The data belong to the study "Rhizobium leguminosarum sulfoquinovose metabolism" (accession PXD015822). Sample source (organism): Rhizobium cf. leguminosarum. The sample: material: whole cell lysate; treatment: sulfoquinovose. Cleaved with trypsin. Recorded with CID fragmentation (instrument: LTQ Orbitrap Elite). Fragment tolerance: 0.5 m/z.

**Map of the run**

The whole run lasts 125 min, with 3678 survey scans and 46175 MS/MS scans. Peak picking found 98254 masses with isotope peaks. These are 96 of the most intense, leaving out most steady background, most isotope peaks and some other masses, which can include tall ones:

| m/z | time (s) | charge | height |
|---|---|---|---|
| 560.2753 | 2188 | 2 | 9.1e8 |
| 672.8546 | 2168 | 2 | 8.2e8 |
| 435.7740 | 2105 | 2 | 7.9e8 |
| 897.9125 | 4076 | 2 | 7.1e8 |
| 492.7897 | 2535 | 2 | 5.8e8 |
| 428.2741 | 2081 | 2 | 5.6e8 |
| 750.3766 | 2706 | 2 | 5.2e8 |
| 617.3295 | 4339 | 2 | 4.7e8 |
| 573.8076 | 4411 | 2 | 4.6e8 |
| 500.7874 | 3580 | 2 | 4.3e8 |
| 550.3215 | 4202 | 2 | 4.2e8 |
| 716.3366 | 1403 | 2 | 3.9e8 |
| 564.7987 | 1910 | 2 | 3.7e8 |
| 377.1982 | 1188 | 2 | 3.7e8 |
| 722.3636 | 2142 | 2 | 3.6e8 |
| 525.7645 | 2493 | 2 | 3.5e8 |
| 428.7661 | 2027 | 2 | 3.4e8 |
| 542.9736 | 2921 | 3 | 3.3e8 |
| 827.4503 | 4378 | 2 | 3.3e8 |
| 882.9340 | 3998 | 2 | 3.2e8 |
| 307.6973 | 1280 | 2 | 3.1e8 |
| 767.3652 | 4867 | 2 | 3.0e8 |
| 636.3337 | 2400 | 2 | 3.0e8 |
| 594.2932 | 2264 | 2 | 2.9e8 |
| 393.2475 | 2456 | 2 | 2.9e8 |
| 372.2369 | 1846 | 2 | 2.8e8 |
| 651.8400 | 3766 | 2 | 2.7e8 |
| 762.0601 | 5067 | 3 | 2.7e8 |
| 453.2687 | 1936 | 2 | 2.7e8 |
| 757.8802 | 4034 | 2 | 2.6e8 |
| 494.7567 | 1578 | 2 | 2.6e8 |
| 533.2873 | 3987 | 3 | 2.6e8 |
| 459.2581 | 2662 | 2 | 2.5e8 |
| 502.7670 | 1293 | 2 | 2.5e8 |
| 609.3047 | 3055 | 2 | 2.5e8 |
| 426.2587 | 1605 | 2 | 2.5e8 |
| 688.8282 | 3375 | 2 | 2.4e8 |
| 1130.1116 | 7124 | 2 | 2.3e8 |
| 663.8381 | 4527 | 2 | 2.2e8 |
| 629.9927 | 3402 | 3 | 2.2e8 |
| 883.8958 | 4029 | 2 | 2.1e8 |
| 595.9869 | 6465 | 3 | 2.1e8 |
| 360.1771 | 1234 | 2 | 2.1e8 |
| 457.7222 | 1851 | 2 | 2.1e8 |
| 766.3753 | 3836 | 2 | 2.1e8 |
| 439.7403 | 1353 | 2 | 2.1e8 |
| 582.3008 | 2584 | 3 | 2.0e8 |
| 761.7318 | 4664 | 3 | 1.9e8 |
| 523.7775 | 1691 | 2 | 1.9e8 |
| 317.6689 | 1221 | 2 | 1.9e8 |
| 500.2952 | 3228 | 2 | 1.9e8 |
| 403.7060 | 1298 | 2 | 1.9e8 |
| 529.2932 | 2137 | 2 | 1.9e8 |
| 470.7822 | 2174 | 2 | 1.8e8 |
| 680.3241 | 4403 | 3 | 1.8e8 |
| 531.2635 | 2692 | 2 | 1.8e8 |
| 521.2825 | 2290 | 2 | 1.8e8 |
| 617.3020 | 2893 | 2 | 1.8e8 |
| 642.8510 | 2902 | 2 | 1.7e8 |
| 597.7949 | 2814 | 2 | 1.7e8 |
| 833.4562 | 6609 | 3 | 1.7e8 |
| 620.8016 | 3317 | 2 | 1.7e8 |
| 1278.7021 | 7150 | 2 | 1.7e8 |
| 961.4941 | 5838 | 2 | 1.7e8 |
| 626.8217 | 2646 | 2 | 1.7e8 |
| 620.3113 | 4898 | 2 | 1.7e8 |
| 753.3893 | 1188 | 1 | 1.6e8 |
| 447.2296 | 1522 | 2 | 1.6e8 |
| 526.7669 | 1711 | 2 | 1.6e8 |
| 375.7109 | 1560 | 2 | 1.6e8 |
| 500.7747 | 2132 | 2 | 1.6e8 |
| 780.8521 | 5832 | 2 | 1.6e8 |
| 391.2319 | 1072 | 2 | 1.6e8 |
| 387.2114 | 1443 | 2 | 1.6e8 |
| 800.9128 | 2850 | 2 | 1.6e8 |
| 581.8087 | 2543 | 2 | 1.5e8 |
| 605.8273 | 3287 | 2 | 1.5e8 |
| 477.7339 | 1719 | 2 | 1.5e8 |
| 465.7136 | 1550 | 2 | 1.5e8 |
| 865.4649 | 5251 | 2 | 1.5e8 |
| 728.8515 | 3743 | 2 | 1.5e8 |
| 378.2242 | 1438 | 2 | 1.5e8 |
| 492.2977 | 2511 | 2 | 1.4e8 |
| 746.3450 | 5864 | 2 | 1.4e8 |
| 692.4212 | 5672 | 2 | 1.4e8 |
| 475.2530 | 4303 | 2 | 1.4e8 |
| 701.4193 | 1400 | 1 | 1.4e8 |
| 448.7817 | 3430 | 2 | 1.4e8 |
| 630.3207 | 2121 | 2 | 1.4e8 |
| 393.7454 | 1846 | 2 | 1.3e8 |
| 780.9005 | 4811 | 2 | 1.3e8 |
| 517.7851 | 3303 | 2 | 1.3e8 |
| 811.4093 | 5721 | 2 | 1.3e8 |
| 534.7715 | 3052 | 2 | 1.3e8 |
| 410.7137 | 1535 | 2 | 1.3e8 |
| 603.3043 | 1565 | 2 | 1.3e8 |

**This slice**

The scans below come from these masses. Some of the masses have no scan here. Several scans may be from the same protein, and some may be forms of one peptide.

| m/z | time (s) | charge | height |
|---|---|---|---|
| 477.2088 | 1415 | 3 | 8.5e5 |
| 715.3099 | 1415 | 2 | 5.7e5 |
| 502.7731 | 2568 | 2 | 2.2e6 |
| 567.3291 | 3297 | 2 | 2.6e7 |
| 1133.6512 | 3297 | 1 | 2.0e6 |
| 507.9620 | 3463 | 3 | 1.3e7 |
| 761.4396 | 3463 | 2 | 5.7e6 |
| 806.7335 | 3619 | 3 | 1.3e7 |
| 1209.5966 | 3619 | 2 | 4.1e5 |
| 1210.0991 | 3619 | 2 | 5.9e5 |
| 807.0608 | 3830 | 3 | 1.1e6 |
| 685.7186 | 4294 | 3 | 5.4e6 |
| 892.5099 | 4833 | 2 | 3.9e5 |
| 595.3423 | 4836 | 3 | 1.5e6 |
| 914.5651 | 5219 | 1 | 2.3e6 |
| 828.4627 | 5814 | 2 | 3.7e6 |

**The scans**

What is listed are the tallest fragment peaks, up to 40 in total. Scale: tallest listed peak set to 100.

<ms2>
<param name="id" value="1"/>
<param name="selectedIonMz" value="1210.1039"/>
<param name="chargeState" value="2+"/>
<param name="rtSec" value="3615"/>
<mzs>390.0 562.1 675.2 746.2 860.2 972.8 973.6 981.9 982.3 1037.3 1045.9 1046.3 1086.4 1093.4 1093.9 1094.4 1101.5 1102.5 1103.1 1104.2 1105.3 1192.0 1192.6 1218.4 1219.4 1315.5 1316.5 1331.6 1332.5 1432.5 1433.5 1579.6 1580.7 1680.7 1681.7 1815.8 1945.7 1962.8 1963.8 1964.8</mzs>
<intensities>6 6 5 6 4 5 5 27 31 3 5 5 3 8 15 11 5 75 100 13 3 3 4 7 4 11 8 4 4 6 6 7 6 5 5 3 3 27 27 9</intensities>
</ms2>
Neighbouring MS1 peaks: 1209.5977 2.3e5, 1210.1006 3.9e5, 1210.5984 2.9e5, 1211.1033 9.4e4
Possible peptides:
1. VDLKPGQTFTLDNNEALGDQSR isolated at M+1: confident, 98%
From: Pyruvate kinase (BMW22_25305, A0A1L3ZFT3, Rhizobium leguminosarum)
Peak assignments:
- y3, 390.0
- y5, 562.1
- y6, 675.2
- y7, 746.2
- y18-H2O^2, 972.8
- y18^2, 982.3
- y19^2, 1045.9
- y10-NH3, 1086.4
- y20-H2O^2, 1093.4
- y20^2, 1102.5
- y11, 1218.4
- y11 isotope, 1219.4
- b12, 1315.5
- b12 isotope, 1316.5
- y12, 1331.6
- y12 isotope, 1332.5
- y13, 1432.5
- y13 isotope, 1433.5
- y14, 1579.6
- y14 isotope, 1580.7
- y15, 1680.7
- y15 isotope, 1681.7
- y18-NH3, 1945.7
- y18, 1962.8
- y18 isotope, 1963.8

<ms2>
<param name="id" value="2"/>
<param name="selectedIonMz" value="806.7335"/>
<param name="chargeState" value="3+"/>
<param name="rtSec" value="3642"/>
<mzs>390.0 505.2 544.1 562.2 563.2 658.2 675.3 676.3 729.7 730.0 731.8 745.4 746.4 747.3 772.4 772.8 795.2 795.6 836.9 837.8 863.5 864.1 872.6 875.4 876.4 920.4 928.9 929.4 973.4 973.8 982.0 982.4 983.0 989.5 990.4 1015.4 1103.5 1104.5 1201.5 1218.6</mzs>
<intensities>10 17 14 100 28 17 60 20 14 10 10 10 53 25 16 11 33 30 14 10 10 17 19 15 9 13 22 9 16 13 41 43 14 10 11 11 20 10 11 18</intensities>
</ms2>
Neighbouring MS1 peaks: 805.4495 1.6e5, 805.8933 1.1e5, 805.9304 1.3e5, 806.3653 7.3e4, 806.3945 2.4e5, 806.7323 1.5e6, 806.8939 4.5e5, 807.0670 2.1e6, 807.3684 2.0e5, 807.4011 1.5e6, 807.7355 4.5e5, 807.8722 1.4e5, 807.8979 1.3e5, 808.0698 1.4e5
Possible peptides:
1. VDLKPGQTFTLDNNEALGDQSR: confident, 99%
From: Pyruvate kinase (BMW22_25305, A0A1L3ZFT3, Rhizobium leguminosarum)
Peak assignments:
- y4, 505.2
- y5, 562.2
- y5 isotope, 563.2
- y6-NH3 or b12^2, 658.2
- y6, 675.3
- y6 isotope, 676.3
- y7, 746.4
- y7 isotope, 747.3
- b14^2, 772.4
- b15^2, 836.9
- b16-H2O^2, 863.5
- b16^2, 872.6
- y8, 875.4
- y8 isotope, 876.4
- b17^2, 928.9
- y18^2, 982.4
- y9, 989.5
- b19^2, 1015.4
- y10, 1103.5
- y10 isotope, 1104.5
- y11, 1218.6

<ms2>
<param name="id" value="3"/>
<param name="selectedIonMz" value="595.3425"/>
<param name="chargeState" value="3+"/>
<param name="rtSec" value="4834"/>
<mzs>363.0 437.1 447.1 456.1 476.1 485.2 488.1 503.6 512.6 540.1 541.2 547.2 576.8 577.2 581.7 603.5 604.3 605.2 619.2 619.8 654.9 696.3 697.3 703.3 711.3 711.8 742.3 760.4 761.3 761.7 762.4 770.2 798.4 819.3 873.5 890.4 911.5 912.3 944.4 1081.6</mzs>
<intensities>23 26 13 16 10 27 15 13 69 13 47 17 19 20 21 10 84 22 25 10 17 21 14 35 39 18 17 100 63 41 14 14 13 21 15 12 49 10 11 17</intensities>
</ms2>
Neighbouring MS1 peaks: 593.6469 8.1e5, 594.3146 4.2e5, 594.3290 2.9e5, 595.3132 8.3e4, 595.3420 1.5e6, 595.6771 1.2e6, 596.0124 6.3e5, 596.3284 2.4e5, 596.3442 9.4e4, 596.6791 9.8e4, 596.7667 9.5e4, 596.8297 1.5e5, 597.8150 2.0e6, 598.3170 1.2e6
Possible peptides:
1. KGVSLPDTLLGVGALTDK: confident, 99%
From: Pyruvate kinase (BMW22_25305, A0A1L3ZFT3, Rhizobium leguminosarum)
Peak assignments:
- y3, 363.0
- y9^2, 437.1
- b9^2, 456.1
- y4, 476.1
- b5, 485.2
- b10^2, 512.6
- b11^2, 541.2
- y5, 547.2
- b12-H2O^2, 581.7
- y6, 604.3
- y6 isotope, 605.2
- b13^2, 619.2
- b14^2, 654.9
- y7, 703.3
- b15^2, 711.3
- y8-H2O, 742.3
- y8, 760.4
- y8 isotope, 761.3
- b16^2, 761.7
- b8, 798.4
- b17^2 or y17-H2O^2, 819.3
- y9, 873.5
- b9, 911.5
- b11, 1081.6

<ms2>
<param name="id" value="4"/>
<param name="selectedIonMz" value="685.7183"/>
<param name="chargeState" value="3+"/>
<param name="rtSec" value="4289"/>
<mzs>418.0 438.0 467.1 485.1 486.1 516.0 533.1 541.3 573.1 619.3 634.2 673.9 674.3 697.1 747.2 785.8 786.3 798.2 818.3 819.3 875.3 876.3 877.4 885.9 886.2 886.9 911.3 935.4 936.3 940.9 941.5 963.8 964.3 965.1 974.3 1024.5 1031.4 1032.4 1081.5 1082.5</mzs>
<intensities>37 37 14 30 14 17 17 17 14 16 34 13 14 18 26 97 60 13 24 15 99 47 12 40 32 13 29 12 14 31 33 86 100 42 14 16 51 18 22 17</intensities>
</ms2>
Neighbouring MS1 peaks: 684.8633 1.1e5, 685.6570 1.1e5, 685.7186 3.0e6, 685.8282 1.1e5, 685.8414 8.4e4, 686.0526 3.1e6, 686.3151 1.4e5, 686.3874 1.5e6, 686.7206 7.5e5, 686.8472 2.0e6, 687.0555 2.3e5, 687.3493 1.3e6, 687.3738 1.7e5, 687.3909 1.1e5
Against scan 3, this peptide measures about 271.13 Da heavier. The peaks in common include that scan's b5, b8, b9, b11, b11^2 and b13^2. Shifted by that mass: that scan's y3 to 634.2 (y5 here), y4 to 747.2 (y6 here), y5 to 818.3 (y7 here), y6 to 875.3 (y8 here), y7 to 974.3 (y9 here).
Possible peptides:
1. KGVSLPDTLLGVGALTDKDR: confident, 99%
From: Pyruvate kinase (BMW22_25305, A0A1L3ZFT3, Rhizobium leguminosarum)
Peak assignments:
- y3, 418.0
- b5-H2O, 467.1
- b5, 485.1
- y10^2 or y4-NH3, 516.0
- y4, 533.1
- b11^2, 541.3
- y11^2, 573.1
- b13^2, 619.3
- y5, 634.2
- b7, 697.1
- y6, 747.2
- y15^2, 785.8
- b8, 798.2
- y7, 818.3
- y8, 875.3
- y8 isotope, 876.3
- y17^2, 885.9
- b9, 911.3
- y18^2, 935.4
- b19^2, 941.5
- y19^2, 964.3
- y9, 974.3
- b10, 1024.5
- y10, 1031.4
- y10 isotope, 1032.4
- b11, 1081.5
- b11 isotope, 1082.5

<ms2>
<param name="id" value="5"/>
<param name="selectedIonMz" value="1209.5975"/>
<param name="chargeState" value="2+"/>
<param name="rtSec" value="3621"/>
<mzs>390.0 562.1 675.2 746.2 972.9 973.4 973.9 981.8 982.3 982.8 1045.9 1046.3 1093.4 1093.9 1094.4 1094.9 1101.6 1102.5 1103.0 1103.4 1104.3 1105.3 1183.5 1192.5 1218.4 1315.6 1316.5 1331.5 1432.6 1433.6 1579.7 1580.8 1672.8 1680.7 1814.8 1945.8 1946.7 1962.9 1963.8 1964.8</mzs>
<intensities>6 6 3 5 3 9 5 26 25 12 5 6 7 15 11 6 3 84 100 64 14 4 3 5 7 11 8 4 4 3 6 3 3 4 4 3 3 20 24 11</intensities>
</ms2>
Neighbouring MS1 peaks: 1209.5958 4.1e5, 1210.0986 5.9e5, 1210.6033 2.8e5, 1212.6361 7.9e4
Same neutral mass as scan 2, at another charge and at about the same time. Shared peaks include scan 2's y5, y6, y7 and y11.
Possible peptides:
1. VDLKPGQTFTLDNNEALGDQSR: confident, 99%
From: Pyruvate kinase (BMW22_25305, A0A1L3ZFT3, Rhizobium leguminosarum)
Peak assignments:
- y3, 390.0
- y5, 562.1
- y6, 675.2
- y7, 746.2
- y18-H2O^2, 972.9
- y18^2, 981.8
- y19^2, 1045.9
- y20-H2O^2, 1093.4
- y20^2, 1103.0
- b11-NH3, 1183.5
- y11, 1218.4
- b12, 1315.6
- b12 isotope, 1316.5
- y12, 1331.5
- y13, 1432.6
- y13 isotope, 1433.6
- y14, 1579.7
- y14 isotope, 1580.8
- b15, 1672.8
- y15, 1680.7
- y18-NH3, 1945.8
- y18-NH3 isotope, 1946.7
- y18, 1962.9
- y18 isotope, 1963.8

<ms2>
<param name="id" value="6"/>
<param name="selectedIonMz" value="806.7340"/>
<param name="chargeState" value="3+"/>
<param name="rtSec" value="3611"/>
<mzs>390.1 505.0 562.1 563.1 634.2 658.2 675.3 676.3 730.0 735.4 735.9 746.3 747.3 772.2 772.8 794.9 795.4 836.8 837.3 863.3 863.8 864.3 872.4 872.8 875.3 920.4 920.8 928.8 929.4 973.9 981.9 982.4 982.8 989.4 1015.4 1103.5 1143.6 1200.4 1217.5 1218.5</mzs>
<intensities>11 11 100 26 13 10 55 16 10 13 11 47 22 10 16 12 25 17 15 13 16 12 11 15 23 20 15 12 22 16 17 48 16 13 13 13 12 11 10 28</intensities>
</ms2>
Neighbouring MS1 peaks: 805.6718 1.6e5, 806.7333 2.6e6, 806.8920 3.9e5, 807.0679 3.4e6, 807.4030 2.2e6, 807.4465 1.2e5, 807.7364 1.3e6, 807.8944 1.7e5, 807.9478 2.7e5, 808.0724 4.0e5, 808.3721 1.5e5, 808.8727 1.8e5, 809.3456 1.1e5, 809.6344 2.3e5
The same neutral mass as scan 5, at another charge and at about the same time. Shared peaks include scan 5's y3, y5, y6, y7 and y11.
Possible peptides:
1. VDLKPGQTFTLDNNEALGDQSR: probable, 90%
From: Pyruvate kinase (BMW22_25305, A0A1L3ZFT3, Rhizobium leguminosarum)
Peak assignments:
- y3, 390.1
- y4, 505.0
- y5, 562.1
- y5 isotope, 563.1
- b12^2 or y6-NH3, 658.2
- y6, 675.3
- y6 isotope, 676.3
- y20^3, 735.4
- y7, 746.3
- y7 isotope, 747.3
- b14^2, 772.8
- b15^2, 836.8
- b16-H2O^2, 863.3
- b16^2, 872.4
- y8, 875.3
- b17^2, 929.4
- y18^2, 982.4
- y9, 989.4
- b19^2, 1015.4
- y10, 1103.5
- y11-H2O or b11, 1200.4
- y11, 1218.5

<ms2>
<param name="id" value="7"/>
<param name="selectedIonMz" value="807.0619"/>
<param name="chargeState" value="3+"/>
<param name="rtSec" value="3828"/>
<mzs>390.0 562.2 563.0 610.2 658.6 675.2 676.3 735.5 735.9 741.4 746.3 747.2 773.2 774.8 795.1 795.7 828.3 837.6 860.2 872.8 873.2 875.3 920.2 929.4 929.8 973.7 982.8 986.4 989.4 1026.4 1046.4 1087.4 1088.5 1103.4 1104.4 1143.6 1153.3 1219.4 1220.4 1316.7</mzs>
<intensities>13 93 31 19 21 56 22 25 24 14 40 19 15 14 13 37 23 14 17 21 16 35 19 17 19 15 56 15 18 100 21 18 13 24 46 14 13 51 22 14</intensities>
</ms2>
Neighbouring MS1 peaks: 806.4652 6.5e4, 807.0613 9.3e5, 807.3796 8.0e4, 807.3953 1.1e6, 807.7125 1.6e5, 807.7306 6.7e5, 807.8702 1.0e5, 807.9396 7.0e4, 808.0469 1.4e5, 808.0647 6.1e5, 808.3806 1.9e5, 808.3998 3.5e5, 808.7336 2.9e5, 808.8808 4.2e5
Compared with scan 5, this peptide measures about 0.98 Da heavier. The peaks in common include scan 5's y3, y5, y6, y7 and y20^2.
Possible peptides:
1. VDLKPGQTFTLDN[Deamidated]NEALGDQSR: likely, 75%
2. VDLKPGQTFTLDNN[Deamidated]EALGDQSR: unlikely, 20%
The fragments leave the site open.
From: Pyruvate kinase (BMW22_25305, A0A1L3ZFT3, Rhizobium leguminosarum)
Peak assignments for the first candidate:
- y3, 390.0
- y5, 562.2
- y5 isotope, 563.0
- y11^2 or b6, 610.2
- b12^2, 658.6
- y6, 675.2
- y6 isotope, 676.3
- y20^3, 735.9
- y7, 746.3
- y7 isotope, 747.2
- b15-H2O^2, 828.3
- b15^2, 837.6
- b16^2, 872.8
- y8, 875.3
- b17^2, 929.8
- y18^2, 982.8
- b9, 986.4
- y9, 989.4
- y19^2, 1046.4
- b10 or y10-NH3, 1087.4
- y20^2, 1103.4
- y10, 1104.4
- y11, 1219.4
- y11 isotope, 1220.4

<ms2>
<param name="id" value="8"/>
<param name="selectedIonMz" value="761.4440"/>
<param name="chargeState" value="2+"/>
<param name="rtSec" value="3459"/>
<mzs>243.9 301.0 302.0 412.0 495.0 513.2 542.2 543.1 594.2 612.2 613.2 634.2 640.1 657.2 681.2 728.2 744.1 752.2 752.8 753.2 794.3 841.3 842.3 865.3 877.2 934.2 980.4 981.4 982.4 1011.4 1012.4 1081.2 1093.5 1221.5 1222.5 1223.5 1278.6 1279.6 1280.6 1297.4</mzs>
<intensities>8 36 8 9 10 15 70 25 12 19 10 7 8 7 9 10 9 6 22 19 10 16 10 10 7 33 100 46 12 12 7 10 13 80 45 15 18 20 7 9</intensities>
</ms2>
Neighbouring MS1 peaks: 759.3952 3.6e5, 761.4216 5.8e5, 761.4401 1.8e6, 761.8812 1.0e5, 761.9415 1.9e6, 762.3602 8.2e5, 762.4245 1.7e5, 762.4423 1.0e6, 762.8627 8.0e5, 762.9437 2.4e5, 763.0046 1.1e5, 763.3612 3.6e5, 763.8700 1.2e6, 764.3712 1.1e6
Possible peptides:
1. SGRPIGILADLQGPK: probable, 90%
From: Pyruvate kinase (BMW22_25305, A0A1L3ZFT3, Rhizobium leguminosarum)
Peak assignments:
- y2, 243.9
- b3 or y3, 301.0
- y4-NH3, 412.0
- y5, 542.2
- y5 isotope, 543.1
- y6-NH3 or b13^2, 640.1
- y6, 657.2
- b7, 681.2
- y7, 728.2
- prec-H2O^2, 752.2
- b8, 794.3
- y8, 841.3
- y8 isotope, 842.3
- b9, 865.3
- b10, 980.4
- b10 isotope, 981.4
- y10, 1011.4
- y10 isotope, 1012.4
- b11, 1093.5
- y12, 1221.5
- y12 isotope, 1222.5
- b13, 1278.6

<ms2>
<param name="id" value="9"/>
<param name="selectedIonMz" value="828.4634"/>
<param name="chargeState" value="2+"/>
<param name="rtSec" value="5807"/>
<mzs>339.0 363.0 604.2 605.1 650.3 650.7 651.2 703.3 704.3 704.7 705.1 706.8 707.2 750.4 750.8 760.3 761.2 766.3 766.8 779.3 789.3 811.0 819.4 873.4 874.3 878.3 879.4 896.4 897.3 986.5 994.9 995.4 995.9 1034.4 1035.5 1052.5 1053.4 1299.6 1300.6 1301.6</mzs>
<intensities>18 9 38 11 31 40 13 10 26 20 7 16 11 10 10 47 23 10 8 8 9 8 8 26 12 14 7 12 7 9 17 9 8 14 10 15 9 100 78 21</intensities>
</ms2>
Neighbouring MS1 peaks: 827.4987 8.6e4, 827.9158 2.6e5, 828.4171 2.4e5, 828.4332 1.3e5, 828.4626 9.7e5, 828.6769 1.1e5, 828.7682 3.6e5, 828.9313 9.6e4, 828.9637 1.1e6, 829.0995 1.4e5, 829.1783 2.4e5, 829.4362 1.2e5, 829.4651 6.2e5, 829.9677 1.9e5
Compared with scan 3, the neutral mass is about 128.09 Da lighter. Recurring here: scan 3's y3, y6, y7, y8 and y9.
Possible peptides:
1. GVSLPDTLLGVGALTDK: confident, 99%
From: Pyruvate kinase (BMW22_25305, A0A1L3ZFT3, Rhizobium leguminosarum)
Peak assignments:
- b4-H2O, 339.0
- y3, 363.0
- y6, 604.2
- y6 isotope, 605.1
- y13^2, 650.7
- y7, 703.3
- y14^2, 706.8
- y15^2, 750.4
- y8, 760.3
- y8 isotope, 761.2
- prec-H2O^2, 819.4
- y9, 873.4
- y9 isotope, 874.3
- b9-H2O, 878.3
- b9, 896.4
- b9 isotope, 897.3
- y10, 986.5
- b11-H2O, 1034.4
- b11-H2O isotope, 1035.5
- b11, 1052.5
- b11 isotope, 1053.4
- y13, 1299.6
- y13 isotope, 1300.6

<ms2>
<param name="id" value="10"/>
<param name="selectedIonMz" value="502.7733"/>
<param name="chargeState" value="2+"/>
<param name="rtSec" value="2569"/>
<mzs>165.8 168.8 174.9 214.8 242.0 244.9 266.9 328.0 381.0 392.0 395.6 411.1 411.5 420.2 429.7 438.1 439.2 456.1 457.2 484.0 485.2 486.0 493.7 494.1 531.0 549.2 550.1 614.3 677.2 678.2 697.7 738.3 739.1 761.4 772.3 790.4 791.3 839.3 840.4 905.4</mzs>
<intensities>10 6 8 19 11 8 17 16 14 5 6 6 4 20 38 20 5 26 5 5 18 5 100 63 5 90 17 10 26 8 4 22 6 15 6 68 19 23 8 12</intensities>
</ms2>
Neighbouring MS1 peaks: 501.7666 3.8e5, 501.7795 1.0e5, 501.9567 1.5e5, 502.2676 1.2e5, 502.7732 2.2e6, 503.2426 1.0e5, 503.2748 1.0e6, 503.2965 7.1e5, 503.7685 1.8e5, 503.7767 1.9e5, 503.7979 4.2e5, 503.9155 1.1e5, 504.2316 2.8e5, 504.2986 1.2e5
Relative to scan 5, this peptide measures about 1413.65 Da lighter. Shifted by that mass: scan 5's y14 to 165.8 (y1 here), y15 to 266.9 (y2 here), y18 to 549.2 (y5 here).
Possible peptides:
1. VDLKPGQTF: confident, 99%
From: Pyruvate kinase (BMW22_25305, A0A1L3ZFT3, Rhizobium leguminosarum)
Peak assignments:
- y1, 165.8
- b2, 214.8
- y2, 266.9
- b3, 328.0
- y7^2, 395.6
- b8^2, 420.2
- b4-H2O, 438.1
- b4, 456.1
- b4 isotope, 457.2
- prec-H2O^2, 493.7
- y5-H2O, 531.0
- y5, 549.2
- y5 isotope, 550.1
- y6, 677.2
- y6 isotope, 678.2
- b7, 738.3
- b7 isotope, 739.1
- y7-H2O, 772.3
- y7, 790.4
- y7 isotope, 791.3
- b8, 839.3
- b8 isotope, 840.4
- y8, 905.4

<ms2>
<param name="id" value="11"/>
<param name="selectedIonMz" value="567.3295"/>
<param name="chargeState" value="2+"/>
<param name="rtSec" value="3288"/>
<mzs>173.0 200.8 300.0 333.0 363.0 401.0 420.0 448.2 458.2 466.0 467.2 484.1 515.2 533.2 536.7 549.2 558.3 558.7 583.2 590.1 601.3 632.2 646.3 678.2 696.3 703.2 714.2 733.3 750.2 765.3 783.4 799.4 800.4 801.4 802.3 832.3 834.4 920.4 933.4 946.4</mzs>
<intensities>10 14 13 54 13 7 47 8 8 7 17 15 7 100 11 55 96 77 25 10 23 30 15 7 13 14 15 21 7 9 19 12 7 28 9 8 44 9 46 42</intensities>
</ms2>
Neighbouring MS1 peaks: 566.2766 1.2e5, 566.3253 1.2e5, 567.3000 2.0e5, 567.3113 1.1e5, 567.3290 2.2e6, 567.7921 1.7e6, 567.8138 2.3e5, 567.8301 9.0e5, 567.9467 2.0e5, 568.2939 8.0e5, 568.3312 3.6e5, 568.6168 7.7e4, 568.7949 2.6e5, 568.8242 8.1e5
Possible peptides:
1. SIVTTVISGTR: confident, 99%
From: Pyruvate kinase (BMW22_25305, A0A1L3ZFT3, Rhizobium leguminosarum)
Peak assignments:
- a2, 173.0
- b2, 200.8
- b3, 300.0
- y3, 333.0
- b4, 401.0
- y4, 420.0
- y9-H2O^2, 458.2
- y9^2, 467.2
- b5-H2O, 484.1
- y5-H2O, 515.2
- y5, 533.2
- prec-H2O^2, 558.3
- b6-H2O, 583.2
- b6, 601.3
- y6, 632.2
- b7-H2O, 696.3
- b7, 714.2
- y7, 733.3
- b8-H2O, 783.4
- b8, 801.4
- b8 isotope, 802.3
- y8, 834.4
- y9, 933.4

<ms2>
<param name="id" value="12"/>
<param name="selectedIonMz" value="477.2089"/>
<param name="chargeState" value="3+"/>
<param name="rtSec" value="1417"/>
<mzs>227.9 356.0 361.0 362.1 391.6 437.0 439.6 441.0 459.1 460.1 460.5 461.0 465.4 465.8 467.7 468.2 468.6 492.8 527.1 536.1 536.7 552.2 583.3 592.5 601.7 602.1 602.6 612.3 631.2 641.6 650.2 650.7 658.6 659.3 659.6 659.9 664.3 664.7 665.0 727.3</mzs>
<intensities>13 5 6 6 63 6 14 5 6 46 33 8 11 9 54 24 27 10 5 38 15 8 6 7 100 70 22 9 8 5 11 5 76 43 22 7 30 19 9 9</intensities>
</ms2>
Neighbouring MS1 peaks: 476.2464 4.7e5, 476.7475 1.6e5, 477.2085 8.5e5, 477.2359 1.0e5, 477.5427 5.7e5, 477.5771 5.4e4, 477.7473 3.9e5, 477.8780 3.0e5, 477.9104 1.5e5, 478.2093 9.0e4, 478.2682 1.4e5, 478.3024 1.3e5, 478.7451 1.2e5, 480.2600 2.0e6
Possible peptides:
1. INMSHASHDMMR: confident, 99%
From: Pyruvate kinase (BMW22_25305, A0A1L3ZFT3, Rhizobium leguminosarum)
Peak assignments:
- b7-H2O^2, 362.1
- y3, 437.0
- b8^2 or y11^3, 439.6
- y8^2, 492.8
- y9^2, 536.1
- y4, 552.2
- b5, 583.3
- y10^2, 601.7
- y11^2, 658.6

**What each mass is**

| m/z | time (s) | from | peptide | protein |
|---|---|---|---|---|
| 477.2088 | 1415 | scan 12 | INMSHASHDMMR | Pyruvate kinase (A0A1L3ZFT3) |
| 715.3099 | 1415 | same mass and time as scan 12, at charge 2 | INMSHASHDMMR | Pyruvate kinase (A0A1L3ZFT3) |
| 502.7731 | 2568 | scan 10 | VDLKPGQTF | Pyruvate kinase (A0A1L3ZFT3) |
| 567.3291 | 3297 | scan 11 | SIVTTVISGTR | Pyruvate kinase (A0A1L3ZFT3) |
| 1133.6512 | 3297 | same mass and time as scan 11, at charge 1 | SIVTTVISGTR | Pyruvate kinase (A0A1L3ZFT3) |
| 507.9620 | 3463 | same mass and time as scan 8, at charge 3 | SGRPIGILADLQGPK | Pyruvate kinase (A0A1L3ZFT3) |
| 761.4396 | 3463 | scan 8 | SGRPIGILADLQGPK | Pyruvate kinase (A0A1L3ZFT3) |
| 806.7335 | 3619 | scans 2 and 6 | VDLKPGQTFTLDNNEALGDQSR | Pyruvate kinase (A0A1L3ZFT3) |
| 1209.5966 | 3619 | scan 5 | VDLKPGQTFTLDNNEALGDQSR | Pyruvate kinase (A0A1L3ZFT3) |
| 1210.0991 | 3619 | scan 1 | VDLKPGQTFTLDNNEALGDQSR isolated at M+1 | Pyruvate kinase (A0A1L3ZFT3) |
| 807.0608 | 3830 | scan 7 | VDLKPGQTFTLDN[Deamidated]NEALGDQSR (site uncertain) | Pyruvate kinase (A0A1L3ZFT3) |
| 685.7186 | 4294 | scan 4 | KGVSLPDTLLGVGALTDKDR | Pyruvate kinase (A0A1L3ZFT3) |
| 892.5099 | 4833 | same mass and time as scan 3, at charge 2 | KGVSLPDTLLGVGALTDK | Pyruvate kinase (A0A1L3ZFT3) |
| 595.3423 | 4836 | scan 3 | KGVSLPDTLLGVGALTDK | Pyruvate kinase (A0A1L3ZFT3) |
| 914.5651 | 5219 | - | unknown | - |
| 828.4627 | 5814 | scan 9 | GVSLPDTLLGVGALTDK | Pyruvate kinase (A0A1L3ZFT3) |

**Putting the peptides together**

- Scans 1, 2, 3, 4, 5, 6, 7, 8, 9, 10, 11 and 12: 8 peptides of Pyruvate kinase (BMW22_25305, A0A1L3ZFT3, Rhizobium leguminosarum). These scans cover residues 36-47, 60-74, 85-106, 142-152 and 157-176 of its 479 residues.